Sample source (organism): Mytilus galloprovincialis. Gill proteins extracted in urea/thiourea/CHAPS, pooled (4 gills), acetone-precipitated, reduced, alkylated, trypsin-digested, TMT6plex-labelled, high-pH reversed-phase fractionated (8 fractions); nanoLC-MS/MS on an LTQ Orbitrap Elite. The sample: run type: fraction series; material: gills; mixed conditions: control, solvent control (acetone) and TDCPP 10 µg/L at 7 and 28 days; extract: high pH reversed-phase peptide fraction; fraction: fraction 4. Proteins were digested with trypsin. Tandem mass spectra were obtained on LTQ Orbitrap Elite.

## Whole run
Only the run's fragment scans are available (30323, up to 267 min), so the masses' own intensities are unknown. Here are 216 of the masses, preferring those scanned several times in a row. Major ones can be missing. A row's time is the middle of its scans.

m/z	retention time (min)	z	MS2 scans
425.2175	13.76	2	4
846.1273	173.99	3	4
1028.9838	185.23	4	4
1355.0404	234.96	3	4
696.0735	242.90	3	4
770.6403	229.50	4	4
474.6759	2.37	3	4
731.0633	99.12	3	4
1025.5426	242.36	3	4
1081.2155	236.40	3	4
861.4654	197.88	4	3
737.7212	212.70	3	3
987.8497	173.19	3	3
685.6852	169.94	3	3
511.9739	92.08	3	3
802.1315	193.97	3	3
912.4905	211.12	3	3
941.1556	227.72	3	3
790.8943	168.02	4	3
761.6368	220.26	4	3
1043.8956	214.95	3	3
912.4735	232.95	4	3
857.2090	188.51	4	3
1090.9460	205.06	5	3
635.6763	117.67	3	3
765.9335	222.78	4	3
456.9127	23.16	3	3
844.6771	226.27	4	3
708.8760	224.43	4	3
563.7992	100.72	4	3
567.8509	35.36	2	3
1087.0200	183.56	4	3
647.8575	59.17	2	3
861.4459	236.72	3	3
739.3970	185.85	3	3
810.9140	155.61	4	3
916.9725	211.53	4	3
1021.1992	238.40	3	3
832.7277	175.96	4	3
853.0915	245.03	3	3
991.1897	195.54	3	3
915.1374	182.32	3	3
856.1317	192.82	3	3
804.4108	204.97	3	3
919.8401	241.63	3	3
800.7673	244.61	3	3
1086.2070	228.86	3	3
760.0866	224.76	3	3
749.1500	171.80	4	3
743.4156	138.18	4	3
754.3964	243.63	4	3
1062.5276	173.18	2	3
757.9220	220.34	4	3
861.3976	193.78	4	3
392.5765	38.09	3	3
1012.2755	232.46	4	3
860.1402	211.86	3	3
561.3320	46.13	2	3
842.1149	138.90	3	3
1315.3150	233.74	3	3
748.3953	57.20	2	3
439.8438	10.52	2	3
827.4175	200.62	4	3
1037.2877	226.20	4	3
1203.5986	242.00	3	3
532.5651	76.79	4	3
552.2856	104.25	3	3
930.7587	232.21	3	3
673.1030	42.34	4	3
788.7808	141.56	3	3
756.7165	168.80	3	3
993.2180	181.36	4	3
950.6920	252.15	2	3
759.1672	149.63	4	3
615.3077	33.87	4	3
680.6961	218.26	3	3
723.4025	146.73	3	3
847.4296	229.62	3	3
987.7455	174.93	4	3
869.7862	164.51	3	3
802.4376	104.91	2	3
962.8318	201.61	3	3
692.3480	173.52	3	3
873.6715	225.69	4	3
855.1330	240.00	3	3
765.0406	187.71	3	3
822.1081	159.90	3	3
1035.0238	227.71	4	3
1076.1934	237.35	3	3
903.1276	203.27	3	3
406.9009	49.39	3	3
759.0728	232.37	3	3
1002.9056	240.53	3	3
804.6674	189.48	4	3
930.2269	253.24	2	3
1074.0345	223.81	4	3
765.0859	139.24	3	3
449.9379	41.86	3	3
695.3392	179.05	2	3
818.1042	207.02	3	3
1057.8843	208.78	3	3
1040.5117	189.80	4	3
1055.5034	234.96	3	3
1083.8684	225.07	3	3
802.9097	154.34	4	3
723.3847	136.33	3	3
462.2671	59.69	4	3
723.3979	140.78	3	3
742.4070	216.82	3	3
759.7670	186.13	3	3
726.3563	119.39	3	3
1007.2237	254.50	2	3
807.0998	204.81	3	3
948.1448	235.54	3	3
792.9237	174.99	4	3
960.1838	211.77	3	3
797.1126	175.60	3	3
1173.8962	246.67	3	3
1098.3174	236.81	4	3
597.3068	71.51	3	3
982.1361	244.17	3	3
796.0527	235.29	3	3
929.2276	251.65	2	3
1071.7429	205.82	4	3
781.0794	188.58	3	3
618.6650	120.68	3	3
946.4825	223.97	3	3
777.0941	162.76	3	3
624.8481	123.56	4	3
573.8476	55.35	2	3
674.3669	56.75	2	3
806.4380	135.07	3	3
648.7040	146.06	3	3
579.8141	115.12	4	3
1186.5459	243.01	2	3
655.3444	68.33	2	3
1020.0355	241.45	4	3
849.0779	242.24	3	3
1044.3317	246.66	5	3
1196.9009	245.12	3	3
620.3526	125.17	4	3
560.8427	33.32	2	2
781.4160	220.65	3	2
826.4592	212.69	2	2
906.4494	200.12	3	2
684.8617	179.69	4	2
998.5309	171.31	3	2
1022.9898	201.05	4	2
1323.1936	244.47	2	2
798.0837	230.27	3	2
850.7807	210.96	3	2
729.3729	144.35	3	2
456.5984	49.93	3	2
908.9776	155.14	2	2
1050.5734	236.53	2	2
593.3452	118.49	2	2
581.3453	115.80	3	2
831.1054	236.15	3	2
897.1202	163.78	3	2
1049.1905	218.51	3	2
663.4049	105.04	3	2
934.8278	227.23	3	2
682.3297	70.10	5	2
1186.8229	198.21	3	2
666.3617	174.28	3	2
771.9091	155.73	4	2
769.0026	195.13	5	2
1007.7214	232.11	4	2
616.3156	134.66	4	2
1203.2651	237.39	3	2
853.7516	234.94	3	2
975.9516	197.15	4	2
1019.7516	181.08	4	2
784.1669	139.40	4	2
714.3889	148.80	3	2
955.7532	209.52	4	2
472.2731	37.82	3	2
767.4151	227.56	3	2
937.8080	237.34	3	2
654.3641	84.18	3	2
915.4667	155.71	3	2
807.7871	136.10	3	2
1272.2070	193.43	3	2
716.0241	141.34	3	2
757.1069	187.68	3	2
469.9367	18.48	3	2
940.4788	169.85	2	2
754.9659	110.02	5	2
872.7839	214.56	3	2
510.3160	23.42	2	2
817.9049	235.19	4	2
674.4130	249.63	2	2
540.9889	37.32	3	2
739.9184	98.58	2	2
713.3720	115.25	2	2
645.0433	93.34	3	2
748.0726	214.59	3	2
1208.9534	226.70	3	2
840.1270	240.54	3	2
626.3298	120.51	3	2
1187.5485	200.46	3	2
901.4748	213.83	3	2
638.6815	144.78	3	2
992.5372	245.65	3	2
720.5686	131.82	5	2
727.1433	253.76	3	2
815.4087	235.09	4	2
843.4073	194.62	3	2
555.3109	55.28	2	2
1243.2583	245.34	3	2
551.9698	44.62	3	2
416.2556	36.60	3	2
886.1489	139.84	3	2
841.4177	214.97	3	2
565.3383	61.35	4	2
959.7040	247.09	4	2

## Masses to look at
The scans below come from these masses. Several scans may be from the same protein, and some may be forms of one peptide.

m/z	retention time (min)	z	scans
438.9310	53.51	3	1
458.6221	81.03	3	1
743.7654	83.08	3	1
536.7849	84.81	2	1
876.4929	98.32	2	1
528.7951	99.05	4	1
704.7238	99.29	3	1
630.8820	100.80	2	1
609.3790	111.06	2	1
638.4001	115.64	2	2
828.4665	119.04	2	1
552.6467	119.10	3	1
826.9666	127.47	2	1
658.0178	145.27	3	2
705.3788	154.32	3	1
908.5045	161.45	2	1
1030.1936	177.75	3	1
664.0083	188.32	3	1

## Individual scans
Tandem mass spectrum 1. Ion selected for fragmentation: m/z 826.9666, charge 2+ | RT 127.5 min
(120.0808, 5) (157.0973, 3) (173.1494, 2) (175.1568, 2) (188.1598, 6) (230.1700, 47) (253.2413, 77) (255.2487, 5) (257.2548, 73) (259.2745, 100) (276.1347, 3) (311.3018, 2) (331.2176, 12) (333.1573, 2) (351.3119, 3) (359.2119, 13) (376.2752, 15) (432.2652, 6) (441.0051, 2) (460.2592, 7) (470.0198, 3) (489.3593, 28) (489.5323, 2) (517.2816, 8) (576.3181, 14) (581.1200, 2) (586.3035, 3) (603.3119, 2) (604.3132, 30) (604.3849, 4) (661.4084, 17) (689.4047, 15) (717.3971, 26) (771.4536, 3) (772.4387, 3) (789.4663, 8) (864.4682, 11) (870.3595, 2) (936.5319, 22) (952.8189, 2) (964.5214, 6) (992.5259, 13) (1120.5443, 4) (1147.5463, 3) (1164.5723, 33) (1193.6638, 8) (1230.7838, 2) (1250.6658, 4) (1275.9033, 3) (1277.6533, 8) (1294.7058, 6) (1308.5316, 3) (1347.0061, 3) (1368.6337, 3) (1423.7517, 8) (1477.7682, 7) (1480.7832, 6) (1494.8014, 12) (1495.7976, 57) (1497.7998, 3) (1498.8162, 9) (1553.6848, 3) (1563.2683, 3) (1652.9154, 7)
Likeliest peptide: [+229.1629]-ETGSIFQGDLK[+229.1629] [confident, 99%]
From: Cation-dependent mannose-6-phosphate receptor (MGAL_10B022911, A0A8B6E012)
Ion assignments:
(120.0808, 5) [Imm-F] (157.0973, 3) [none] (173.1494, 2) [none] (175.1568, 2) [none] (188.1598, 6) [none] (230.1700, 47) [tag ion] (253.2413, 77) [none] (255.2487, 5) [none] (257.2548, 73) [none] (259.2745, 100) [none] (276.1347, 3) [none] (311.3018, 2) [none] (331.2176, 12) [a1] (333.1573, 2) [internal-FQG] (351.3119, 3) [none] (359.2119, 13) [b1] (376.2752, 15) [y1] (432.2652, 6) [a2] (441.0051, 2) [none] (460.2592, 7) [b2] (470.0198, 3) [none] (489.3593, 28) [y2] (489.5323, 2) [none] (517.2816, 8) [b3] (576.3181, 14) [a4] (581.1200, 2) [none] (586.3035, 3) [b4-H2O] (603.3119, 2) [none] (604.3132, 30) [b4] (604.3849, 4) [y3] (661.4084, 17) [y4] (689.4047, 15) [a5] (717.3971, 26) [b5] (771.4536, 3) [y5-H2O] (772.4387, 3) [y5-NH3] (789.4663, 8) [y5] (864.4682, 11) [b6] (870.3595, 2) [none] (936.5319, 22) [y6] (952.8189, 2) [none] (964.5214, 6) [none] (992.5259, 13) [b7] (1120.5443, 4) [none] (1147.5463, 3) [b9-NH3] (1164.5723, 33) [b9] (1193.6638, 8) [y9] (1230.7838, 2) [none] (1250.6658, 4) [none] (1275.9033, 3) [none] (1277.6533, 8) [b10] (1294.7058, 6) [none] (1308.5316, 3) [none] (1347.0061, 3) [none] (1368.6337, 3) [none] (1423.7517, 8) [none] (1477.7682, 7) [none] (1480.7832, 6) [none] (1494.8014, 12) [none] (1495.7976, 57) [none] (1497.7998, 3) [none] (1498.8162, 9) [none] (1553.6848, 3) [none] (1563.2683, 3) [none] (1652.9154, 7) [p]

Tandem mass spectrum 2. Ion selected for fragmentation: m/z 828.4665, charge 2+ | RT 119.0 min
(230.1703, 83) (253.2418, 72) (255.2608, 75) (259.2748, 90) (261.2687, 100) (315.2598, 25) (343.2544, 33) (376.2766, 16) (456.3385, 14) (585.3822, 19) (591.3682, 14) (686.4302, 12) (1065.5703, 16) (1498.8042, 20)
Likeliest peptide: [+229.1629]-ILETYTDNTK[+229.1629] [confident, 99%]
From: Poly [ADP-ribose] polymerase (MGAL_10B072802, A0A8B6CNC1)
Ion assignments:
(230.1703, 83) [tag ion] (253.2418, 72) [none] (255.2608, 75) [none] (259.2748, 90) [none] (261.2687, 100) [none] (315.2598, 25) [a1] (343.2544, 33) [b1] (376.2766, 16) [y1] (456.3385, 14) [b2] (585.3822, 19) [b3] (591.3682, 14) [y3] (686.4302, 12) [b4] (1065.5703, 16) [b7] (1498.8042, 20) [none]

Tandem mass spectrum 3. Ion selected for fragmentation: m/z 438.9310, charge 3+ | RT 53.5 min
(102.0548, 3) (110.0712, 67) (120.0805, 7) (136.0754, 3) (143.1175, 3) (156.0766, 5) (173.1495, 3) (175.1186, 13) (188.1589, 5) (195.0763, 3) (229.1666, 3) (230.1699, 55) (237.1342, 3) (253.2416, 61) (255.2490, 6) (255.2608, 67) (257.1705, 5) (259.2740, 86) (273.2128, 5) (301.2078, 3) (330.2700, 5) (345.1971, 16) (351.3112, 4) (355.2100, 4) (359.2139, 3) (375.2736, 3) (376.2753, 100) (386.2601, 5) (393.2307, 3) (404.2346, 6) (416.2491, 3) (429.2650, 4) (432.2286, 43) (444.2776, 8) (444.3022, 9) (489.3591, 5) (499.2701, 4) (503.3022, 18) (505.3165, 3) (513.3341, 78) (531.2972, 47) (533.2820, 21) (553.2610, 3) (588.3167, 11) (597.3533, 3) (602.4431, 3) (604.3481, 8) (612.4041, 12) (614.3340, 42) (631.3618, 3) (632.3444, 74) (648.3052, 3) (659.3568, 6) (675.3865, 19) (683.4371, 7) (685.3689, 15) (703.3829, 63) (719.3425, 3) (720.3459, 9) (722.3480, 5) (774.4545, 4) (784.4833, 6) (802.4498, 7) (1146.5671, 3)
Likeliest peptide: [+229.1629]-DSVTAVHK[+229.1629] [confident, 99%]
From: Isocitrate dehydrogenase [NAD] subunit, mitochondrial (MGAL_10B075138, A0A8B6CIE6)
Ion assignments:
(102.0548, 3) [none] (110.0712, 67) [Imm-H] (120.0805, 7) [none] (136.0754, 3) [none] (143.1175, 3) [none] (156.0766, 5) [none] (173.1495, 3) [none] (175.1186, 13) [none] (188.1589, 5) [none] (195.0763, 3) [none] (229.1666, 3) [none] (230.1699, 55) [tag ion] (237.1342, 3) [internal-VH] (253.2416, 61) [none] (255.2490, 6) [none] (255.2608, 67) [none] (257.1705, 5) [y2 2+] (259.2740, 86) [none] (273.2128, 5) [none] (301.2078, 3) [none] (330.2700, 5) [none] (345.1971, 16) [b1] (351.3112, 4) [none] (355.2100, 4) [none] (359.2139, 3) [none] (375.2736, 3) [none] (376.2753, 100) [y1] (386.2601, 5) [none] (393.2307, 3) [none] (404.2346, 6) [a2] (416.2491, 3) [none] (429.2650, 4) [none] (432.2286, 43) [b2] (444.2776, 8) [none] (444.3022, 9) [none] (489.3591, 5) [none] (499.2701, 4) [none] (503.3022, 18) [a3] (505.3165, 3) [none] (513.3341, 78) [y2] (531.2972, 47) [b3] (533.2820, 21) [none] (553.2610, 3) [none] (588.3167, 11) [none] (597.3533, 3) [none] (602.4431, 3) [none] (604.3481, 8) [a4] (612.4041, 12) [y3] (614.3340, 42) [b4-H2O] (631.3618, 3) [none] (632.3444, 74) [b4] (648.3052, 3) [none] (659.3568, 6) [none] (675.3865, 19) [a5] (683.4371, 7) [y4] (685.3689, 15) [b5-H2O] (703.3829, 63) [b5] (719.3425, 3) [none] (720.3459, 9) [none] (722.3480, 5) [none] (774.4545, 4) [a6] (784.4833, 6) [y5] (802.4498, 7) [b6] (1146.5671, 3) [none]

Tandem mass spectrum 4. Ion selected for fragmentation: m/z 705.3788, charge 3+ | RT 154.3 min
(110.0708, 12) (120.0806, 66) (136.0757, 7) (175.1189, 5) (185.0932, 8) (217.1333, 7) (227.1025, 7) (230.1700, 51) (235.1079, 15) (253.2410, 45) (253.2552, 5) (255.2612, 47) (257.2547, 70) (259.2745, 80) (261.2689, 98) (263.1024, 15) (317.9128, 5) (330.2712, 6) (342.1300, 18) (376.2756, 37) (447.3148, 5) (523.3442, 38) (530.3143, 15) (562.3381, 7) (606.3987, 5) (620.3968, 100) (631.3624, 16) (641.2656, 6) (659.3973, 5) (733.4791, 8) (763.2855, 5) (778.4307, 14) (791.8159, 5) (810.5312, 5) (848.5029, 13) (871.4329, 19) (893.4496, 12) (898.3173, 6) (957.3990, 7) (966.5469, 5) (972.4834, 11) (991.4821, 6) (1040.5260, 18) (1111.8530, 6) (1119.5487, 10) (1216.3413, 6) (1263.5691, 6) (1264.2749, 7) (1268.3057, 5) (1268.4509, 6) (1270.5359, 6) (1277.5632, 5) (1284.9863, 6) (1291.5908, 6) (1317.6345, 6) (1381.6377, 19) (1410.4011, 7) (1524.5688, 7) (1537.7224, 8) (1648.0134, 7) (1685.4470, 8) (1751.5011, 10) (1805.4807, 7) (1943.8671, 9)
Likeliest peptide: FDFTGK[+229.1629]DPEDLPFK[+229.1629] [confident, 99%]
From: Proto-oncogene C-crk (MGAL_10B014423, A0A8B6EKI7)
Ion assignments:
(110.0708, 12) [none] (120.0806, 66) [Imm-F] (136.0757, 7) [none] (175.1189, 5) [none] (185.0932, 8) [none] (217.1333, 7) [none] (227.1025, 7) [none] (230.1700, 51) [tag ion] (235.1079, 15) [a2] (253.2410, 45) [none] (253.2552, 5) [none] (255.2612, 47) [none] (257.2547, 70) [none] (259.2745, 80) [none] (261.2689, 98) [none] (263.1024, 15) [b2] (317.9128, 5) [none] (330.2712, 6) [none] (342.1300, 18) [internal-DPE] (376.2756, 37) [y1] (447.3148, 5) [none] (523.3442, 38) [y2] (530.3143, 15) [internal-GK[+229.1629]D] (562.3381, 7) [none] (606.3987, 5) [none] (620.3968, 100) [y3] (631.3624, 16) [internal-TGK[+229.1629]D] (641.2656, 6) [none] (659.3973, 5) [none] (733.4791, 8) [y4] (763.2855, 5) [none] (778.4307, 14) [none] (791.8159, 5) [none] (810.5312, 5) [none] (848.5029, 13) [y5] (871.4329, 19) [none] (893.4496, 12) [none] (898.3173, 6) [none] (957.3990, 7) [none] (966.5469, 5) [none] (972.4834, 11) [none] (991.4821, 6) [none] (1040.5260, 18) [b7] (1111.8530, 6) [none] (1119.5487, 10) [none] (1216.3413, 6) [none] (1263.5691, 6) [none] (1264.2749, 7) [none] (1268.3057, 5) [none] (1268.4509, 6) [none] (1270.5359, 6) [none] (1277.5632, 5) [none] (1284.9863, 6) [none] (1291.5908, 6) [none] (1317.6345, 6) [none] (1381.6377, 19) [b10] (1410.4011, 7) [none] (1524.5688, 7) [none] (1537.7224, 8) [none] (1648.0134, 7) [none] (1685.4470, 8) [none] (1751.5011, 10) [none] (1805.4807, 7) [none] (1943.8671, 9) [none]

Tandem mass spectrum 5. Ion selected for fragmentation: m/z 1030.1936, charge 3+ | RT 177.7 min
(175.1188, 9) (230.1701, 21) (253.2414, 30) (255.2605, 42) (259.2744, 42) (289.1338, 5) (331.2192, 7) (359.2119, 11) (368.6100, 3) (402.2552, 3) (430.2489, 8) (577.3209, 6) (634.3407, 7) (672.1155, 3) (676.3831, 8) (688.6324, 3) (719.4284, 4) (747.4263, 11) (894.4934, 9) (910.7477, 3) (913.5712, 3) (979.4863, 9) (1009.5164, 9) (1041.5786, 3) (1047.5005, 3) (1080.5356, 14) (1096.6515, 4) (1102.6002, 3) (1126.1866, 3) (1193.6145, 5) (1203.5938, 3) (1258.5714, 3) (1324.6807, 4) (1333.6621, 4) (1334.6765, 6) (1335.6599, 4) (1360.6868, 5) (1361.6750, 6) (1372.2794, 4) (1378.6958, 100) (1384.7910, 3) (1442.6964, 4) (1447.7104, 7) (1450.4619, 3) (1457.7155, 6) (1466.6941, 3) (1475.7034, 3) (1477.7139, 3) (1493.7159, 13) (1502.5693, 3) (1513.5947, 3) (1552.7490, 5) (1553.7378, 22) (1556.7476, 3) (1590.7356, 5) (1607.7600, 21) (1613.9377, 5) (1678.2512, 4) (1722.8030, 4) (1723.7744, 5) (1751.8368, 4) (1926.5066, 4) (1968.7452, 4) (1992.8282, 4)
Likeliest peptide: [+229.1629]-EAFGLFDK[+229.1629]DNN[+0.9840]GQITSSELGTVMR [confident, 99%]
From: EF-hand domain-containing protein (MGAL_10B084321, A0A8B6H0L0)
Ion assignments:
(175.1188, 9) [y1] (230.1701, 21) [tag ion] (253.2414, 30) [none] (255.2605, 42) [none] (259.2744, 42) [none] (289.1338, 5) [y2-NH3] (331.2192, 7) [a1] (359.2119, 11) [b1] (368.6100, 3) [none] (402.2552, 3) [a2] (430.2489, 8) [b2] (577.3209, 6) [b3] (634.3407, 7) [b4] (672.1155, 3) [none] (676.3831, 8) [y6] (688.6324, 3) [none] (719.4284, 4) [a5] (747.4263, 11) [b5] (894.4934, 9) [b6] (910.7477, 3) [none] (913.5712, 3) [none] (979.4863, 9) [y9] (1009.5164, 9) [b7] (1041.5786, 3) [none] (1047.5005, 3) [none] (1080.5356, 14) [y10] (1096.6515, 4) [none] (1102.6002, 3) [none] (1126.1866, 3) [none] (1193.6145, 5) [y11] (1203.5938, 3) [none] (1258.5714, 3) [none] (1324.6807, 4) [none] (1333.6621, 4) [b21-H2O 2+] (1334.6765, 6) [none] (1335.6599, 4) [none] (1360.6868, 5) [y13-H2O] (1361.6750, 6) [y13-NH3] (1372.2794, 4) [none] (1378.6958, 100) [y13] (1384.7910, 3) [none] (1442.6964, 4) [none] (1447.7104, 7) [none] (1450.4619, 3) [none] (1457.7155, 6) [b23 2+] (1466.6941, 3) [none] (1475.7034, 3) [y14-H2O] (1477.7139, 3) [none] (1493.7159, 13) [y14] (1502.5693, 3) [none] (1513.5947, 3) [none] (1552.7490, 5) [none] (1553.7378, 22) [none] (1556.7476, 3) [none] (1590.7356, 5) [y15-NH3] (1607.7600, 21) [y15] (1613.9377, 5) [none] (1678.2512, 4) [none] (1722.8030, 4) [y16] (1723.7744, 5) [none] (1751.8368, 4) [none] (1926.5066, 4) [none] (1968.7452, 4) [none] (1992.8282, 4) [none]

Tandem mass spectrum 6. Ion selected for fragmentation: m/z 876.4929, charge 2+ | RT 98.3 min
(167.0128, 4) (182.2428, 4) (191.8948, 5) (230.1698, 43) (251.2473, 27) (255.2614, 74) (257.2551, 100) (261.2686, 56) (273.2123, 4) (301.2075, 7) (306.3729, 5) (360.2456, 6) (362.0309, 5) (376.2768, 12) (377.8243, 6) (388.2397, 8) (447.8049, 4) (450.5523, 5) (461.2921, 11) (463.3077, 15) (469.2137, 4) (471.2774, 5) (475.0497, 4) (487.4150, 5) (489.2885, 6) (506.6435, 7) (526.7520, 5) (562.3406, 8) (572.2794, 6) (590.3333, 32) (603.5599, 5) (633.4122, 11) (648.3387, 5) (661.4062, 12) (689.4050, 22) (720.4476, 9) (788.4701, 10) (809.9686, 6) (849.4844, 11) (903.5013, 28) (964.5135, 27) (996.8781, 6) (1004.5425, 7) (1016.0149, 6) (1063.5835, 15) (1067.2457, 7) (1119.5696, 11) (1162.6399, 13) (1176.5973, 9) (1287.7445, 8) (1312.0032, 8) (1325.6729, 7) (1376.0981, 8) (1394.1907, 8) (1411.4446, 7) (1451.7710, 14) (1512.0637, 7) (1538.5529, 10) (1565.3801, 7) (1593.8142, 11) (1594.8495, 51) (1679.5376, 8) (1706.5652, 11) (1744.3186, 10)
Likeliest peptide: [+229.1629]-ASTTVVDESGISK[+229.1629] [leaning, 75%]
Ion assignments:
(167.0128, 4) [none] (182.2428, 4) [none] (191.8948, 5) [none] (230.1698, 43) [tag ion] (251.2473, 27) [none] (255.2614, 74) [none] (257.2551, 100) [none] (261.2686, 56) [none] (273.2123, 4) [a1] (301.2075, 7) [b1] (306.3729, 5) [none] (360.2456, 6) [a2] (362.0309, 5) [none] (376.2768, 12) [y1] (377.8243, 6) [none] (388.2397, 8) [b2] (447.8049, 4) [none] (450.5523, 5) [none] (461.2921, 11) [a3] (463.3077, 15) [y2] (469.2137, 4) [none] (471.2774, 5) [b3-H2O] (475.0497, 4) [none] (487.4150, 5) [none] (489.2885, 6) [b3] (506.6435, 7) [none] (526.7520, 5) [none] (562.3406, 8) [a4] (572.2794, 6) [none] (590.3333, 32) [b4] (603.5599, 5) [none] (633.4122, 11) [y4] (648.3387, 5) [none] (661.4062, 12) [a5] (689.4050, 22) [b5] (720.4476, 9) [y5] (788.4701, 10) [b6] (809.9686, 6) [none] (849.4844, 11) [y6] (903.5013, 28) [b7] (964.5135, 27) [y7] (996.8781, 6) [none] (1004.5425, 7) [none] (1016.0149, 6) [none] (1063.5835, 15) [y8] (1067.2457, 7) [none] (1119.5696, 11) [b9] (1162.6399, 13) [y9] (1176.5973, 9) [b10] (1287.7445, 8) [none] (1312.0032, 8) [none] (1325.6729, 7) [none] (1376.0981, 8) [none] (1394.1907, 8) [none] (1411.4446, 7) [none] (1451.7710, 14) [y12] (1512.0637, 7) [none] (1538.5529, 10) [none] (1565.3801, 7) [none] (1593.8142, 11) [none] (1594.8495, 51) [none] (1679.5376, 8) [none] (1706.5652, 11) [none] (1744.3186, 10) [none]

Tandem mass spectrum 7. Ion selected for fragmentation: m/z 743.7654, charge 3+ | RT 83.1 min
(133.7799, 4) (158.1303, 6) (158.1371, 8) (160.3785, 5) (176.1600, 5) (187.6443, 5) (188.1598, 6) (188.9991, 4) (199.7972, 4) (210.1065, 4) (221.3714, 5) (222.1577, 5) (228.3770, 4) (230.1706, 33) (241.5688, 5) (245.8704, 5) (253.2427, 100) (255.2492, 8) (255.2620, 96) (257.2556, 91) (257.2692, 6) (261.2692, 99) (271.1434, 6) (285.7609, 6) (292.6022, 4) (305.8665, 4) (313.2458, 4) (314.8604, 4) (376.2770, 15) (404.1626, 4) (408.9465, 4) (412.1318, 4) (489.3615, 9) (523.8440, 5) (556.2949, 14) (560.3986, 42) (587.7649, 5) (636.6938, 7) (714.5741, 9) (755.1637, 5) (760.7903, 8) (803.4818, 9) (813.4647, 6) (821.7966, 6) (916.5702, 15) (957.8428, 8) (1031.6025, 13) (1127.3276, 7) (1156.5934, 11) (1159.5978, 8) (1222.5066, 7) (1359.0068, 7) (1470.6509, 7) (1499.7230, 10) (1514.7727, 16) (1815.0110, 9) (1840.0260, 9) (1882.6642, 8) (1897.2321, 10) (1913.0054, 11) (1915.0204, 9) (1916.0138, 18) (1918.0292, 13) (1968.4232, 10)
Likeliest peptide: [+229.1629]-GGPDREK[+229.1629]DIQDAIK[+229.1629] [fairly confident, 90%]
From: Uncharacterized protein (MGAL_10B004155, A0A8B6H9Y8)
Ion assignments:
(133.7799, 4) [none] (158.1303, 6) [none] (158.1371, 8) [none] (160.3785, 5) [none] (176.1600, 5) [none] (187.6443, 5) [none] (188.1598, 6) [none] (188.9991, 4) [none] (199.7972, 4) [none] (210.1065, 4) [none] (221.3714, 5) [none] (222.1577, 5) [none] (228.3770, 4) [none] (230.1706, 33) [tag ion] (241.5688, 5) [none] (245.8704, 5) [none] (253.2427, 100) [none] (255.2492, 8) [none] (255.2620, 96) [none] (257.2556, 91) [none] (257.2692, 6) [none] (261.2692, 99) [none] (271.1434, 6) [none] (285.7609, 6) [none] (292.6022, 4) [none] (305.8665, 4) [none] (313.2458, 4) [none] (314.8604, 4) [none] (376.2770, 15) [y1] (404.1626, 4) [none] (408.9465, 4) [none] (412.1318, 4) [none] (489.3615, 9) [y2] (523.8440, 5) [none] (556.2949, 14) [b4] (560.3986, 42) [y3] (587.7649, 5) [none] (636.6938, 7) [none] (714.5741, 9) [none] (755.1637, 5) [none] (760.7903, 8) [none] (803.4818, 9) [y5] (813.4647, 6) [none] (821.7966, 6) [none] (916.5702, 15) [y6] (957.8428, 8) [none] (1031.6025, 13) [y7] (1127.3276, 7) [none] (1156.5934, 11) [none] (1159.5978, 8) [none] (1222.5066, 7) [none] (1359.0068, 7) [none] (1470.6509, 7) [none] (1499.7230, 10) [none] (1514.7727, 16) [none] (1815.0110, 9) [none] (1840.0260, 9) [none] (1882.6642, 8) [none] (1897.2321, 10) [none] (1913.0054, 11) [none] (1915.0204, 9) [none] (1916.0138, 18) [none] (1918.0292, 13) [none] (1968.4232, 10) [none]

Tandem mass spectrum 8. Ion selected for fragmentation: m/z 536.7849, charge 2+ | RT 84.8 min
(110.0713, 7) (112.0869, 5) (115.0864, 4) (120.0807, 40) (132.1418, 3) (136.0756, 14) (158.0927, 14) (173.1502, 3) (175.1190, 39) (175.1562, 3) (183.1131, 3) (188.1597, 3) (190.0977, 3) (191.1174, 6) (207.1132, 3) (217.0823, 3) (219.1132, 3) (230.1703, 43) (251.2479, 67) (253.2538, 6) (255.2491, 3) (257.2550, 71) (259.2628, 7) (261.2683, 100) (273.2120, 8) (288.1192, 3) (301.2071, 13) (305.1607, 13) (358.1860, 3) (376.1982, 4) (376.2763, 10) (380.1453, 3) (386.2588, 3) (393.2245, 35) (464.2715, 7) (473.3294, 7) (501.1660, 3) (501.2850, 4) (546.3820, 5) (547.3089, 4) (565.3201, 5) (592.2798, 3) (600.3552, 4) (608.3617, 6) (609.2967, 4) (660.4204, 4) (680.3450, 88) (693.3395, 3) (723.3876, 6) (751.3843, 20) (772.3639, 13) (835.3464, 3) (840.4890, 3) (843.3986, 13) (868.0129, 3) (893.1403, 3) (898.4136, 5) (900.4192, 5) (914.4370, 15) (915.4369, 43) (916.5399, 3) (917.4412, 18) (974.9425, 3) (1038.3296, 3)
Likeliest peptide: [+229.1629]-AYTDAFR [confident, 99%]
From: EF-hand domain-containing protein (MGAL_10B009292, A0A8B6FWE6)
Ion assignments:
(110.0713, 7) [none] (112.0869, 5) [Imm-R-NH3] (115.0864, 4) [none] (120.0807, 40) [Imm-F] (132.1418, 3) [none] (136.0756, 14) [Imm-Y] (158.0927, 14) [y1-NH3] (173.1502, 3) [none] (175.1190, 39) [y1] (175.1562, 3) [none] (183.1131, 3) [none] (188.1597, 3) [none] (190.0977, 3) [none] (191.1174, 6) [none] (207.1132, 3) [none] (217.0823, 3) [none] (219.1132, 3) [none] (230.1703, 43) [tag ion] (251.2479, 67) [none] (253.2538, 6) [none] (255.2491, 3) [none] (257.2550, 71) [none] (259.2628, 7) [none] (261.2683, 100) [none] (273.2120, 8) [a1] (288.1192, 3) [internal-TDA] (301.2071, 13) [b1] (305.1607, 13) [y2-NH3] (358.1860, 3) [none] (376.1982, 4) [y3-NH3] (376.2763, 10) [none] (380.1453, 3) [internal-YTD] (386.2588, 3) [none] (393.2245, 35) [y3] (464.2715, 7) [b2] (473.3294, 7) [none] (501.1660, 3) [none] (501.2850, 4) [none] (546.3820, 5) [none] (547.3089, 4) [b3-H2O] (565.3201, 5) [b3] (592.2798, 3) [none] (600.3552, 4) [none] (608.3617, 6) [none] (609.2967, 4) [y5] (660.4204, 4) [none] (680.3450, 88) [b4] (693.3395, 3) [none] (723.3876, 6) [a5] (751.3843, 20) [b5] (772.3639, 13) [y6] (835.3464, 3) [none] (840.4890, 3) [none] (843.3986, 13) [none] (868.0129, 3) [none] (893.1403, 3) [none] (898.4136, 5) [none] (900.4192, 5) [none] (914.4370, 15) [none] (915.4369, 43) [none] (916.5399, 3) [none] (917.4412, 18) [none] (974.9425, 3) [none] (1038.3296, 3) [none]

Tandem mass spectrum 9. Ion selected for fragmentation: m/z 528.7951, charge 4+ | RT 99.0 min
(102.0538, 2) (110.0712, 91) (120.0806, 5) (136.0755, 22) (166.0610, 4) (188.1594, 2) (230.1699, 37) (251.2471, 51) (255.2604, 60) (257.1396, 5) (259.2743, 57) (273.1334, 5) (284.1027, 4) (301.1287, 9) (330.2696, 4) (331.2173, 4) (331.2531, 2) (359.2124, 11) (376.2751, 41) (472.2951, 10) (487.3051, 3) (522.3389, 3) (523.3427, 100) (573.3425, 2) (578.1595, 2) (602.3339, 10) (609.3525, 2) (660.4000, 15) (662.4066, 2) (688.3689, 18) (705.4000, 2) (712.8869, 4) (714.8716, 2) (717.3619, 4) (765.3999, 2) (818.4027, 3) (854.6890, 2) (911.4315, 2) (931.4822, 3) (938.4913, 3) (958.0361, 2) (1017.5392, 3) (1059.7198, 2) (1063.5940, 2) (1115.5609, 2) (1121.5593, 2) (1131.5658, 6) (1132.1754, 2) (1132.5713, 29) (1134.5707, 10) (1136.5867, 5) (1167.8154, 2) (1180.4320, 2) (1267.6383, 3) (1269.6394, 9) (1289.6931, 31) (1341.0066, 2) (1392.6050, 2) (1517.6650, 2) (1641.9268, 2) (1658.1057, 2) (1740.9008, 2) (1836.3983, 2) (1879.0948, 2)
Likeliest peptide: [+229.1629]-ELTDK[+229.1629]EDYHFK[+229.1629] [confident, 99%]
From: Uncharacterized protein (MGAL_10B004155, A0A8B6H9Y8)
Ion assignments:
(102.0538, 2) [Imm-E] (110.0712, 91) [Imm-H] (120.0806, 5) [Imm-F] (136.0755, 22) [Imm-Y] (166.0610, 4) [none] (188.1594, 2) [none] (230.1699, 37) [tag ion] (251.2471, 51) [none] (255.2604, 60) [none] (257.1396, 5) [none] (259.2743, 57) [none] (273.1334, 5) [internal-YH-CO] (284.1027, 4) [none] (301.1287, 9) [internal-YH] (330.2696, 4) [none] (331.2173, 4) [a1] (331.2531, 2) [none] (359.2124, 11) [b1] (376.2751, 41) [y1] (472.2951, 10) [b2] (487.3051, 3) [internal-K[+229.1629]E] (522.3389, 3) [none] (523.3427, 100) [y2] (573.3425, 2) [b3] (578.1595, 2) [none] (602.3339, 10) [internal-DK[+229.1629]E] (609.3525, 2) [none] (660.4000, 15) [y3] (662.4066, 2) [none] (688.3689, 18) [b4] (705.4000, 2) [none] (712.8869, 4) [none] (714.8716, 2) [none] (717.3619, 4) [internal-DK[+229.1629]ED] (765.3999, 2) [internal-K[+229.1629]EDY] (818.4027, 3) [none] (854.6890, 2) [none] (911.4315, 2) [none] (931.4822, 3) [none] (938.4913, 3) [y5] (958.0361, 2) [none] (1017.5392, 3) [none] (1059.7198, 2) [none] (1063.5940, 2) [none] (1115.5609, 2) [none] (1121.5593, 2) [none] (1131.5658, 6) [none] (1132.1754, 2) [none] (1132.5713, 29) [none] (1134.5707, 10) [none] (1136.5867, 5) [none] (1167.8154, 2) [none] (1180.4320, 2) [none] (1267.6383, 3) [none] (1269.6394, 9) [none] (1289.6931, 31) [b7] (1341.0066, 2) [none] (1392.6050, 2) [none] (1517.6650, 2) [none] (1641.9268, 2) [none] (1658.1057, 2) [none] (1740.9008, 2) [none] (1836.3983, 2) [none] (1879.0948, 2) [none]

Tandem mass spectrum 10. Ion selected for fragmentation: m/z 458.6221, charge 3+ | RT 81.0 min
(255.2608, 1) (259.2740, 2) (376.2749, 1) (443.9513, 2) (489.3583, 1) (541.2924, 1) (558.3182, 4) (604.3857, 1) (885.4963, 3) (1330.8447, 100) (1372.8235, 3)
Likeliest peptide: [+229.1629]-RGDIVDIK[+229.1629] [fairly confident, 90%]
From: Large ribosomal subunit protein eL21 (MGAL_10B025907, A0A8B6DM16)
Ion assignments:
(255.2608, 1) [none] (259.2740, 2) [none] (376.2749, 1) [y1] (443.9513, 2) [none] (489.3583, 1) [y2] (541.2924, 1) [b3-NH3] (558.3182, 4) [b3] (604.3857, 1) [y3] (885.4963, 3) [b6] (1330.8447, 100) [none] (1372.8235, 3) [none]

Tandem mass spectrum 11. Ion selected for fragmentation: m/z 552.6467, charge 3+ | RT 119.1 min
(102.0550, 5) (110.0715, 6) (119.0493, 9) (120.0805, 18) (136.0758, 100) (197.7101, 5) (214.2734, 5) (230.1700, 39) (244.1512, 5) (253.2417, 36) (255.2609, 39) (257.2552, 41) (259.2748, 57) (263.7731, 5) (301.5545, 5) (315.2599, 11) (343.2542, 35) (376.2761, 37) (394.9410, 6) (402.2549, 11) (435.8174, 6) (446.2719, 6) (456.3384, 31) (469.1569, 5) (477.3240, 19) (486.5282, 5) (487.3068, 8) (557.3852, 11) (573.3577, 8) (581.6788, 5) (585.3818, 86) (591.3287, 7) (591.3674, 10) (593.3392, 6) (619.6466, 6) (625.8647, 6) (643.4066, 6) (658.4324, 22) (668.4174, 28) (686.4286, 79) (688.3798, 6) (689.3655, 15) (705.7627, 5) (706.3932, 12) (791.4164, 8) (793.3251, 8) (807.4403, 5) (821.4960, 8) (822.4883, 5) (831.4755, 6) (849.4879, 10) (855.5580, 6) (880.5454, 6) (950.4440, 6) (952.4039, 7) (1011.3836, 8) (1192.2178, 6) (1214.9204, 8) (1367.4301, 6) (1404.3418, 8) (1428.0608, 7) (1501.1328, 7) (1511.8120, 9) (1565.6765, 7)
The same neutral mass as scan 2, in a different charge state and at about the same time. The peaks in common include that scan's b1, b2, b3, b4, y1 and y3.
Likeliest peptide: [+229.1629]-ILETYTDNTK[+229.1629] [confident, 99%]
From: Poly [ADP-ribose] polymerase (MGAL_10B072802, A0A8B6CNC1)
Ion assignments:
(102.0550, 5) [Imm-E] (110.0715, 6) [none] (119.0493, 9) [none] (120.0805, 18) [none] (136.0758, 100) [Imm-Y] (197.7101, 5) [none] (214.2734, 5) [none] (230.1700, 39) [tag ion] (244.1512, 5) [none] (253.2417, 36) [none] (255.2609, 39) [none] (257.2552, 41) [none] (259.2748, 57) [none] (263.7731, 5) [none] (301.5545, 5) [none] (315.2599, 11) [a1] (343.2542, 35) [b1] (376.2761, 37) [y1] (394.9410, 6) [none] (402.2549, 11) [none] (435.8174, 6) [none] (446.2719, 6) [none] (456.3384, 31) [b2] (469.1569, 5) [none] (477.3240, 19) [y2] (486.5282, 5) [none] (487.3068, 8) [none] (557.3852, 11) [a3] (573.3577, 8) [y3-H2O] (581.6788, 5) [none] (585.3818, 86) [b3] (591.3287, 7) [none] (591.3674, 10) [y3] (593.3392, 6) [none] (619.6466, 6) [none] (625.8647, 6) [none] (643.4066, 6) [none] (658.4324, 22) [a4] (668.4174, 28) [b4-H2O] (686.4286, 79) [b4] (688.3798, 6) [y4-H2O] (689.3655, 15) [y4-NH3] (705.7627, 5) [none] (706.3932, 12) [y4] (791.4164, 8) [none] (793.3251, 8) [none] (807.4403, 5) [y5] (821.4960, 8) [a5] (822.4883, 5) [none] (831.4755, 6) [b5-H2O] (849.4879, 10) [b5] (855.5580, 6) [none] (880.5454, 6) [none] (950.4440, 6) [none] (952.4039, 7) [none] (1011.3836, 8) [none] (1192.2178, 6) [none] (1214.9204, 8) [none] (1367.4301, 6) [none] (1404.3418, 8) [none] (1428.0608, 7) [none] (1501.1328, 7) [none] (1511.8120, 9) [none] (1565.6765, 7) [none]

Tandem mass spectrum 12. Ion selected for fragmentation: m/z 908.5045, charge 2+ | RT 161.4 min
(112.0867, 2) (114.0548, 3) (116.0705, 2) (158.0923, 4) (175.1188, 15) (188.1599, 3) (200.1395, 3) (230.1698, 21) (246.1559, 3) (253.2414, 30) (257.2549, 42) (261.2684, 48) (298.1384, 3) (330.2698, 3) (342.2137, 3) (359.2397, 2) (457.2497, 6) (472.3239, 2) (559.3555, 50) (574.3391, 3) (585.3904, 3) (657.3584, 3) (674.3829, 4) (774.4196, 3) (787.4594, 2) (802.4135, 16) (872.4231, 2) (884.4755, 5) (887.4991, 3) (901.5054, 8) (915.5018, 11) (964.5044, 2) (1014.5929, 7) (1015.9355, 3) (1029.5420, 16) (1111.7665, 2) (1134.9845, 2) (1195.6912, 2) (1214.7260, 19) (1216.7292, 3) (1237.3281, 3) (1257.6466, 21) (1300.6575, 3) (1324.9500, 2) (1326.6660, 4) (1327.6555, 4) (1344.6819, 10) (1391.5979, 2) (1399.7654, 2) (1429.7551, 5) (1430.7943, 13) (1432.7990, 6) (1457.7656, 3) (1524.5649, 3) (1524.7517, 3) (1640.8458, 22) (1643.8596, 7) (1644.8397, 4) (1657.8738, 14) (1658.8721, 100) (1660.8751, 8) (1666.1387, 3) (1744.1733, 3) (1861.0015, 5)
Likeliest peptide: [+42.0106]-ADTDK[+229.1629]LNIDSIIAR [confident, 99%]
From: Serine/threonine-protein phosphatase (MGAL_10B033404, A0A8B6EJ43)
Ion assignments:
(112.0867, 2) [Imm-R-NH3] (114.0548, 3) [b1] (116.0705, 2) [none] (158.0923, 4) [y1-NH3] (175.1188, 15) [y1] (188.1599, 3) [none] (200.1395, 3) [none] (230.1698, 21) [tag ion] (246.1559, 3) [y2] (253.2414, 30) [none] (257.2549, 42) [none] (261.2684, 48) [none] (298.1384, 3) [none] (330.2698, 3) [none] (342.2137, 3) [y3-NH3] (359.2397, 2) [y3] (457.2497, 6) [none] (472.3239, 2) [y4] (559.3555, 50) [y5] (574.3391, 3) [internal-TDK[+229.1629]] (585.3904, 3) [internal-K[+229.1629]LN] (657.3584, 3) [y6-NH3] (674.3829, 4) [y6] (774.4196, 3) [a5] (787.4594, 2) [y7] (802.4135, 16) [b5] (872.4231, 2) [none] (884.4755, 5) [y8-NH3] (887.4991, 3) [a6] (901.5054, 8) [y8] (915.5018, 11) [b6] (964.5044, 2) [none] (1014.5929, 7) [y9] (1015.9355, 3) [none] (1029.5420, 16) [b7] (1111.7665, 2) [none] (1134.9845, 2) [none] (1195.6912, 2) [none] (1214.7260, 19) [none] (1216.7292, 3) [none] (1237.3281, 3) [none] (1257.6466, 21) [b9] (1300.6575, 3) [none] (1324.9500, 2) [none] (1326.6660, 4) [b10-H2O] (1327.6555, 4) [b10-NH3] (1344.6819, 10) [b10] (1391.5979, 2) [none] (1399.7654, 2) [none] (1429.7551, 5) [none] (1430.7943, 13) [none] (1432.7990, 6) [none] (1457.7656, 3) [b11] (1524.5649, 3) [none] (1524.7517, 3) [none] (1640.8458, 22) [none] (1643.8596, 7) [none] (1644.8397, 4) [none] (1657.8738, 14) [none] (1658.8721, 100) [none] (1660.8751, 8) [none] (1666.1387, 3) [none] (1744.1733, 3) [none] (1861.0015, 5) [none]

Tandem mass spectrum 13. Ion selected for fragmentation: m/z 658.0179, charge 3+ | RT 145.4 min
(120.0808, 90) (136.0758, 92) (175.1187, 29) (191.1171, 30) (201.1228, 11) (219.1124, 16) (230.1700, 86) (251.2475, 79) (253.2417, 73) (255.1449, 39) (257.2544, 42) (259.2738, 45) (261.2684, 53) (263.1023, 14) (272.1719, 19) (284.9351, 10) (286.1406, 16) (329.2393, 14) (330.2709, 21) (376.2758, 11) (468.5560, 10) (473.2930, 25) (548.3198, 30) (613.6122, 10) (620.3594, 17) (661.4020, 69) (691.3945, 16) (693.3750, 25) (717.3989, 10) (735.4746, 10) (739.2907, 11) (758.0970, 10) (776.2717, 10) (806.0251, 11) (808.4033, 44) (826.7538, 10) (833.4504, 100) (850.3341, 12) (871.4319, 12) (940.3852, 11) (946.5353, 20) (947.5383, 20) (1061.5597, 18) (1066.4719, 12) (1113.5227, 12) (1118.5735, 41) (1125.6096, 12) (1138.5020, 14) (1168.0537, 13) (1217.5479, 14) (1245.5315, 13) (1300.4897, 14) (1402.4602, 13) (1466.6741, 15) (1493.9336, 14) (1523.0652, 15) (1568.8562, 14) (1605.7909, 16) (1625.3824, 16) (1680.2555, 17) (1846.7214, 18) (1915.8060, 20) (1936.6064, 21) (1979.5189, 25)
Likeliest peptide: none found

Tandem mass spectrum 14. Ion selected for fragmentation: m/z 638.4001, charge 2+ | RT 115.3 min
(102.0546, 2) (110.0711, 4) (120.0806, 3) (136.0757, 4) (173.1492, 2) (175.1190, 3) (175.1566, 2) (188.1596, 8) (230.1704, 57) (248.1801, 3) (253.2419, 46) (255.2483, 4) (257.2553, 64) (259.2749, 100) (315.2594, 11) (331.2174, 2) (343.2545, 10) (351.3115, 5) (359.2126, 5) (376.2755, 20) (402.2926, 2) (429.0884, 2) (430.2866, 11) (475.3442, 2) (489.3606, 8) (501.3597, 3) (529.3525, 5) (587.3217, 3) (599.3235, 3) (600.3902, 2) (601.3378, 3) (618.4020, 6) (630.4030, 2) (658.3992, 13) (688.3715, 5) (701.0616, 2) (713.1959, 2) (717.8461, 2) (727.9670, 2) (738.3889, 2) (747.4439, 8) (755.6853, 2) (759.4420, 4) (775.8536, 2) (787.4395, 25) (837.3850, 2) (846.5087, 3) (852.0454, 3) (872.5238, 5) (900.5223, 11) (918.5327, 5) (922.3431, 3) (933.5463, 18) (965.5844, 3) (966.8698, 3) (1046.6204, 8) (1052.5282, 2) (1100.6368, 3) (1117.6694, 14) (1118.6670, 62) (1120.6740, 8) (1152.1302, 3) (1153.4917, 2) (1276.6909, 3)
Likeliest peptide: [+229.1629]-LSVEELK[+229.1629] [tentative, 45%] or [+229.1629]-LSVEEIK[+229.1629] [tentative, 45%]
From: Sacsin/Nov domain-containing protein (MGAL_10B040187, A0A8B6FE61)
Ion assignments (top candidate):
(102.0546, 2) [Imm-E] (110.0711, 4) [none] (120.0806, 3) [none] (136.0757, 4) [none] (173.1492, 2) [none] (175.1190, 3) [none] (175.1566, 2) [none] (188.1596, 8) [none] (230.1704, 57) [tag ion] (248.1801, 3) [none] (253.2419, 46) [none] (255.2483, 4) [none] (257.2553, 64) [none] (259.2749, 100) [none] (315.2594, 11) [a1] (331.2174, 2) [none] (343.2545, 10) [b1] (351.3115, 5) [none] (359.2126, 5) [none] (376.2755, 20) [y1] (402.2926, 2) [a2] (429.0884, 2) [none] (430.2866, 11) [b2] (475.3442, 2) [none] (489.3606, 8) [y2] (501.3597, 3) [a3] (529.3525, 5) [b3] (587.3217, 3) [none] (599.3235, 3) [none] (600.3902, 2) [y3-H2O] (601.3378, 3) [none] (618.4020, 6) [y3] (630.4030, 2) [a4] (658.3992, 13) [b4] (688.3715, 5) [none] (701.0616, 2) [none] (713.1959, 2) [none] (717.8461, 2) [none] (727.9670, 2) [none] (738.3889, 2) [none] (747.4439, 8) [y4] (755.6853, 2) [none] (759.4420, 4) [a5] (775.8536, 2) [none] (787.4395, 25) [b5] (837.3850, 2) [none] (846.5087, 3) [y5] (852.0454, 3) [none] (872.5238, 5) [a6] (900.5223, 11) [b6] (918.5327, 5) [none] (922.3431, 3) [none] (933.5463, 18) [y6] (965.5844, 3) [none] (966.8698, 3) [none] (1046.6204, 8) [none] (1052.5282, 2) [none] (1100.6368, 3) [none] (1117.6694, 14) [none] (1118.6670, 62) [none] (1120.6740, 8) [none] (1152.1302, 3) [none] (1153.4917, 2) [none] (1276.6909, 3) [none]

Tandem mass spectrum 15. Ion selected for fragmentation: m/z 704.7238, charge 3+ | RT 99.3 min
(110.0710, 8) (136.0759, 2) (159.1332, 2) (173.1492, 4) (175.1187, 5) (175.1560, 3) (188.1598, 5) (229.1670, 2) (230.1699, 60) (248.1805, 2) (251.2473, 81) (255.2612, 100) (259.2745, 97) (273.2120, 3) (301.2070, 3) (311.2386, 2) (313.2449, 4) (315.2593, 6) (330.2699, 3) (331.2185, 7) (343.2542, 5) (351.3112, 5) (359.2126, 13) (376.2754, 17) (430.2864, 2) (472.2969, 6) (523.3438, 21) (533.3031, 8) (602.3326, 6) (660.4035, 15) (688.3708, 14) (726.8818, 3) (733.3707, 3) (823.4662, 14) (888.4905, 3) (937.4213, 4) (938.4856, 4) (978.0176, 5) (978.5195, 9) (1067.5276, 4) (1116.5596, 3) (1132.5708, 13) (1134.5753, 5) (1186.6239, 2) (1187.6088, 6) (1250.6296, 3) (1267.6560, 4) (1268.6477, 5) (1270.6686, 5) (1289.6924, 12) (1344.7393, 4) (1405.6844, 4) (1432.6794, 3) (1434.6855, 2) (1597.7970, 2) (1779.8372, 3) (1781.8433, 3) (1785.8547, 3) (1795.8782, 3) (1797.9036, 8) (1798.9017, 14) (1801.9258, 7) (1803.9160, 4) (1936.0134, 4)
The same neutral mass as scan 9, in a different charge state and at about the same time. Shared peaks include that scan's b1, b2, b4, b7, y1, y2, y3 and y5.
Likeliest peptide: [+229.1629]-ELTDK[+229.1629]EDYHFK[+229.1629] [confident, 99%]
From: Uncharacterized protein (MGAL_10B004155, A0A8B6H9Y8)
Ion assignments:
(110.0710, 8) [Imm-H] (136.0759, 2) [Imm-Y] (159.1332, 2) [none] (173.1492, 4) [none] (175.1187, 5) [none] (175.1560, 3) [none] (188.1598, 5) [none] (229.1670, 2) [none] (230.1699, 60) [tag ion] (248.1805, 2) [none] (251.2473, 81) [none] (255.2612, 100) [none] (259.2745, 97) [none] (273.2120, 3) [none] (301.2070, 3) [none] (311.2386, 2) [none] (313.2449, 4) [none] (315.2593, 6) [none] (330.2699, 3) [none] (331.2185, 7) [a1] (343.2542, 5) [none] (351.3112, 5) [none] (359.2126, 13) [b1] (376.2754, 17) [y1] (430.2864, 2) [none] (472.2969, 6) [b2] (523.3438, 21) [y2] (533.3031, 8) [none] (602.3326, 6) [internal-DK[+229.1629]E] (660.4035, 15) [y3] (688.3708, 14) [b4] (726.8818, 3) [b8 2+] (733.3707, 3) [none] (823.4662, 14) [y4] (888.4905, 3) [none] (937.4213, 4) [none] (938.4856, 4) [y5] (978.0176, 5) [none] (978.5195, 9) [none] (1067.5276, 4) [y6] (1116.5596, 3) [none] (1132.5708, 13) [none] (1134.5753, 5) [none] (1186.6239, 2) [none] (1187.6088, 6) [none] (1250.6296, 3) [none] (1267.6560, 4) [none] (1268.6477, 5) [none] (1270.6686, 5) [none] (1289.6924, 12) [b7] (1344.7393, 4) [none] (1405.6844, 4) [none] (1432.6794, 3) [none] (1434.6855, 2) [none] (1597.7970, 2) [none] (1779.8372, 3) [none] (1781.8433, 3) [none] (1785.8547, 3) [none] (1795.8782, 3) [none] (1797.9036, 8) [none] (1798.9017, 14) [none] (1801.9258, 7) [none] (1803.9160, 4) [none] (1936.0134, 4) [none]

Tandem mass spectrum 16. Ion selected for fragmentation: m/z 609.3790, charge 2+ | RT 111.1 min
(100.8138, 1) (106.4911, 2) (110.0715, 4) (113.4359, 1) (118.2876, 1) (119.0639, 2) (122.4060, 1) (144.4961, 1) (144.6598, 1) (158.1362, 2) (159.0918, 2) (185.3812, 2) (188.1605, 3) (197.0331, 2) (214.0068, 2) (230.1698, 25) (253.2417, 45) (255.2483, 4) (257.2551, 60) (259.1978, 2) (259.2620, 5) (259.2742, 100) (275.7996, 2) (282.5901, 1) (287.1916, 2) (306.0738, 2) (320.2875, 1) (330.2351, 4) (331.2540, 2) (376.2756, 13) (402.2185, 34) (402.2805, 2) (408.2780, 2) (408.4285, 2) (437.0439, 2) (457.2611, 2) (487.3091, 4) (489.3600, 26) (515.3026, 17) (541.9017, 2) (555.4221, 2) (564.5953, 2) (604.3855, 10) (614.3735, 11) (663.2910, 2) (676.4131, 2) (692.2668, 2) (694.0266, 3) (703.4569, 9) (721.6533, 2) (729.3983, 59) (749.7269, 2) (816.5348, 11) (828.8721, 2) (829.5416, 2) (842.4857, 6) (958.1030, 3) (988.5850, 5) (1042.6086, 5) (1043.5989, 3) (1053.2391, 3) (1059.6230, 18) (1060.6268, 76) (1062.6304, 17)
Relative to scan 10, the neutral mass is about 156.10 Da lighter. Recurring here: that scan's y1, y2 and y3. Moved by the same mass: scan 10's b3 to 402.22 (b2 here), b6 to 729.40 (b5 here).
Likeliest peptide: [+229.1629]-GDIVDIK[+229.1629] [fairly confident, 95%]
From: Large ribosomal subunit protein eL21 (MGAL_10B025907, A0A8B6DM16)
Ion assignments:
(100.8138, 1) [none] (106.4911, 2) [none] (110.0715, 4) [none] (113.4359, 1) [none] (118.2876, 1) [none] (119.0639, 2) [none] (122.4060, 1) [none] (144.4961, 1) [none] (144.6598, 1) [none] (158.1362, 2) [none] (159.0918, 2) [none] (185.3812, 2) [none] (188.1605, 3) [none] (197.0331, 2) [none] (214.0068, 2) [none] (230.1698, 25) [tag ion] (253.2417, 45) [none] (255.2483, 4) [none] (257.2551, 60) [none] (259.1978, 2) [a1] (259.2620, 5) [none] (259.2742, 100) [none] (275.7996, 2) [none] (282.5901, 1) [none] (287.1916, 2) [b1] (306.0738, 2) [none] (320.2875, 1) [none] (330.2351, 4) [none] (331.2540, 2) [none] (376.2756, 13) [y1] (402.2185, 34) [b2] (402.2805, 2) [none] (408.2780, 2) [none] (408.4285, 2) [none] (437.0439, 2) [none] (457.2611, 2) [none] (487.3091, 4) [a3] (489.3600, 26) [y2] (515.3026, 17) [b3] (541.9017, 2) [none] (555.4221, 2) [none] (564.5953, 2) [none] (604.3855, 10) [y3] (614.3735, 11) [b4] (663.2910, 2) [none] (676.4131, 2) [none] (692.2668, 2) [none] (694.0266, 3) [none] (703.4569, 9) [y4] (721.6533, 2) [none] (729.3983, 59) [b5] (749.7269, 2) [none] (816.5348, 11) [y5] (828.8721, 2) [none] (829.5416, 2) [none] (842.4857, 6) [b6] (958.1030, 3) [none] (988.5850, 5) [none] (1042.6086, 5) [none] (1043.5989, 3) [none] (1053.2391, 3) [none] (1059.6230, 18) [none] (1060.6268, 76) [none] (1062.6304, 17) [none]

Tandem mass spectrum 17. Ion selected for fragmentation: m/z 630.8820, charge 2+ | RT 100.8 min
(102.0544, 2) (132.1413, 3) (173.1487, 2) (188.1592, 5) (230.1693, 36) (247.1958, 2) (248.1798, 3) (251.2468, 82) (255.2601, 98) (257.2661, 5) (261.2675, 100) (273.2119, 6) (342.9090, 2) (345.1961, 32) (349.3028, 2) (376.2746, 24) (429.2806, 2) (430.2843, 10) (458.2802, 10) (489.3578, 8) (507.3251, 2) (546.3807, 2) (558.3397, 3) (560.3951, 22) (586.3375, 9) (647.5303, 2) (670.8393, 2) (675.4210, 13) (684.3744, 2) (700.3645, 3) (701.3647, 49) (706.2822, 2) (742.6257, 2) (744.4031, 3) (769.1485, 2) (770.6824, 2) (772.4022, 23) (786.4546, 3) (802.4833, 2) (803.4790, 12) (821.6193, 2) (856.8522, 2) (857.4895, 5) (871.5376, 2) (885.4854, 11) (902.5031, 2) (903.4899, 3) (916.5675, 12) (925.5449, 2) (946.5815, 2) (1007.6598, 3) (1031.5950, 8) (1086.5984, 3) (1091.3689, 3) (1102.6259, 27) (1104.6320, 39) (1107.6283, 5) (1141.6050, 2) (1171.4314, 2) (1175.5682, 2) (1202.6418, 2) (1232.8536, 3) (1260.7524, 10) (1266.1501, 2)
Against scan 7, this peptide measures about 968.52 Da lighter. Recurring here: scan 7's y1, y2, y3, y5 and y6.
Likeliest peptide: [+229.1629]-DIQDAIK[+229.1629] [confident, 99%]
From: Uncharacterized protein (MGAL_10B004155, A0A8B6H9Y8)
Ion assignments:
(102.0544, 2) [none] (132.1413, 3) [none] (173.1487, 2) [none] (188.1592, 5) [none] (230.1693, 36) [tag ion] (247.1958, 2) [none] (248.1798, 3) [none] (251.2468, 82) [none] (255.2601, 98) [none] (257.2661, 5) [none] (261.2675, 100) [none] (273.2119, 6) [none] (342.9090, 2) [none] (345.1961, 32) [b1] (349.3028, 2) [none] (376.2746, 24) [y1] (429.2806, 2) [none] (430.2843, 10) [a2] (458.2802, 10) [b2] (489.3578, 8) [y2] (507.3251, 2) [none] (546.3807, 2) [none] (558.3397, 3) [a3] (560.3951, 22) [y3] (586.3375, 9) [b3] (647.5303, 2) [none] (670.8393, 2) [none] (675.4210, 13) [y4] (684.3744, 2) [none] (700.3645, 3) [none] (701.3647, 49) [b4] (706.2822, 2) [none] (742.6257, 2) [none] (744.4031, 3) [a5] (769.1485, 2) [none] (770.6824, 2) [none] (772.4022, 23) [b5] (786.4546, 3) [y5-NH3] (802.4833, 2) [none] (803.4790, 12) [y5] (821.6193, 2) [none] (856.8522, 2) [none] (857.4895, 5) [a6] (871.5376, 2) [none] (885.4854, 11) [b6] (902.5031, 2) [none] (903.4899, 3) [none] (916.5675, 12) [y6] (925.5449, 2) [none] (946.5815, 2) [none] (1007.6598, 3) [none] (1031.5950, 8) [none] (1086.5984, 3) [none] (1091.3689, 3) [none] (1102.6259, 27) [none] (1104.6320, 39) [none] (1107.6283, 5) [none] (1141.6050, 2) [none] (1171.4314, 2) [none] (1175.5682, 2) [none] (1202.6418, 2) [none] (1232.8536, 3) [none] (1260.7524, 10) [p] (1266.1501, 2) [none]

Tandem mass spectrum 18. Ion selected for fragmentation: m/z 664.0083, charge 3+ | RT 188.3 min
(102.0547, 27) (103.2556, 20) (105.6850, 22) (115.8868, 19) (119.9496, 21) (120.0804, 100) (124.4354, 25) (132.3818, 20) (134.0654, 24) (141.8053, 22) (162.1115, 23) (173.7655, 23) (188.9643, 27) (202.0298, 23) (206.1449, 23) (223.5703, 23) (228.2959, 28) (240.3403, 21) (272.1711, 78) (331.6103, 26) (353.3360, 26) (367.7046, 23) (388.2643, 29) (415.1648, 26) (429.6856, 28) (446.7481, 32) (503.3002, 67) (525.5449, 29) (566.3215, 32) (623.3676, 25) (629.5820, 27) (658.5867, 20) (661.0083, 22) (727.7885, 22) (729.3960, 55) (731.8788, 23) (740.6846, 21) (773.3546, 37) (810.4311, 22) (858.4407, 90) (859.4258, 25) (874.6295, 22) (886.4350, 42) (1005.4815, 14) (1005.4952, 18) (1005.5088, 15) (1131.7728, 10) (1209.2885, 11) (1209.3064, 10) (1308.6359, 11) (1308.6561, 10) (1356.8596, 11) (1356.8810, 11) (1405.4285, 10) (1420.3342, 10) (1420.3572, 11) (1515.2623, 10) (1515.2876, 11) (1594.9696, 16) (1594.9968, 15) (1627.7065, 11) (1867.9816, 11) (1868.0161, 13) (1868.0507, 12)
Likeliest peptide: [+229.1629]-SVSPEEFVIEWGEPR [confident, 99%]
From: Fibronectin type-III domain-containing protein (MGAL_10B018343, A0A8B6G0F8)
Ion assignments:
(102.0547, 27) [Imm-E] (103.2556, 20) [none] (105.6850, 22) [none] (115.8868, 19) [none] (119.9496, 21) [none] (120.0804, 100) [Imm-F] (124.4354, 25) [none] (132.3818, 20) [none] (134.0654, 24) [none] (141.8053, 22) [none] (162.1115, 23) [none] (173.7655, 23) [none] (188.9643, 27) [none] (202.0298, 23) [none] (206.1449, 23) [none] (223.5703, 23) [none] (228.2959, 28) [none] (240.3403, 21) [none] (272.1711, 78) [y2] (331.6103, 26) [none] (353.3360, 26) [none] (367.7046, 23) [none] (388.2643, 29) [none] (415.1648, 26) [none] (429.6856, 28) [none] (446.7481, 32) [none] (503.3002, 67) [b3] (525.5449, 29) [none] (566.3215, 32) [none] (623.3676, 25) [none] (629.5820, 27) [none] (658.5867, 20) [none] (661.0083, 22) [none] (727.7885, 22) [none] (729.3960, 55) [b5] (731.8788, 23) [none] (740.6846, 21) [none] (773.3546, 37) [y6] (810.4311, 22) [none] (858.4407, 90) [b6] (859.4258, 25) [none] (874.6295, 22) [none] (886.4350, 42) [y7] (1005.4815, 14) [none] (1005.4952, 18) [none] (1005.5088, 15) [b7] (1131.7728, 10) [none] (1209.2885, 11) [none] (1209.3064, 10) [none] (1308.6359, 11) [none] (1308.6561, 10) [none] (1356.8596, 11) [none] (1356.8810, 11) [none] (1405.4285, 10) [none] (1420.3342, 10) [none] (1420.3572, 11) [none] (1515.2623, 10) [none] (1515.2876, 11) [none] (1594.9696, 16) [none] (1594.9968, 15) [none] (1627.7065, 11) [none] (1867.9816, 11) [none] (1868.0161, 13) [none] (1868.0507, 12) [none]

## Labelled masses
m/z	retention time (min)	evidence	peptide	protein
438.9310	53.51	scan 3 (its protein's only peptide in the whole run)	[+229.1629]-DSVTAVHK[+229.1629]	Isocitrate dehydrogenase [NAD] subunit, mitochondrial (A0A8B6CIE6) (rests on one peptide)
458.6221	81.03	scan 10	[+229.1629]-RGDIVDIK[+229.1629]	Large ribosomal subunit protein eL21 (A0A8B6DM16)
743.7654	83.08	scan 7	[+229.1629]-GGPDREK[+229.1629]DIQDAIK[+229.1629]	Uncharacterized protein (A0A8B6H9Y8)
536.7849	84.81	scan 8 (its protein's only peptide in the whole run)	[+229.1629]-AYTDAFR	EF-hand domain-containing protein (A0A8B6FWE6) (rests on one peptide)
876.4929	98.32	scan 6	[+229.1629]-ASTTVVDESGISK[+229.1629] (uncertain)	-
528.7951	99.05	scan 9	[+229.1629]-ELTDK[+229.1629]EDYHFK[+229.1629]	Uncharacterized protein (A0A8B6H9Y8)
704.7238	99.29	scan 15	[+229.1629]-ELTDK[+229.1629]EDYHFK[+229.1629]	Uncharacterized protein (A0A8B6H9Y8)
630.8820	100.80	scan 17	[+229.1629]-DIQDAIK[+229.1629]	Uncharacterized protein (A0A8B6H9Y8)
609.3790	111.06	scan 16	[+229.1629]-GDIVDIK[+229.1629]	Large ribosomal subunit protein eL21 (A0A8B6DM16)
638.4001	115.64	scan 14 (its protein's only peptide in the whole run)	[+229.1629]-LSVEELK[+229.1629] (I or L uncertain)	Sacsin/Nov domain-containing protein (A0A8B6FE61) (rests on one peptide)
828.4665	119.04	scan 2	[+229.1629]-ILETYTDNTK[+229.1629]	Poly [ADP-ribose] polymerase (A0A8B6CNC1)
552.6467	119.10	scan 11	[+229.1629]-ILETYTDNTK[+229.1629]	Poly [ADP-ribose] polymerase (A0A8B6CNC1)
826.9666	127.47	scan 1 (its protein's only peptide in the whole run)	[+229.1629]-ETGSIFQGDLK[+229.1629]	Cation-dependent mannose-6-phosphate receptor (A0A8B6E012) (rests on one peptide)
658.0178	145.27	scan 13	no label	-
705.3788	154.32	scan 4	FDFTGK[+229.1629]DPEDLPFK[+229.1629]	Proto-oncogene C-crk (A0A8B6EKI7)
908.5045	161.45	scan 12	[+42.0106]-ADTDK[+229.1629]LNIDSIIAR	Serine/threonine-protein phosphatase (A0A8B6EJ43)
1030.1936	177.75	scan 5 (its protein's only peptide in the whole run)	[+229.1629]-EAFGLFDK[+229.1629]DNN[+0.9840]GQITSSELGTVMR	EF-hand domain-containing protein (A0A8B6H0L0) (rests on one peptide)
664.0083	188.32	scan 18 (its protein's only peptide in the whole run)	[+229.1629]-SVSPEEFVIEWGEPR	Fibronectin type-III domain-containing protein (A0A8B6G0F8) (rests on one peptide)

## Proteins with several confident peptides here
- Scans 7, 9, 15 and 17: 3 peptides of Uncharacterized protein (MGAL_10B004155, A0A8B6H9Y8). These scans cover residues 25-38 and 161-171 of its 230 residues.
- Scans 10 and 16: 2 peptides of Large ribosomal subunit protein eL21 (MGAL_10B025907, A0A8B6DM16). These scans cover residues 36-43 of its 160 residues.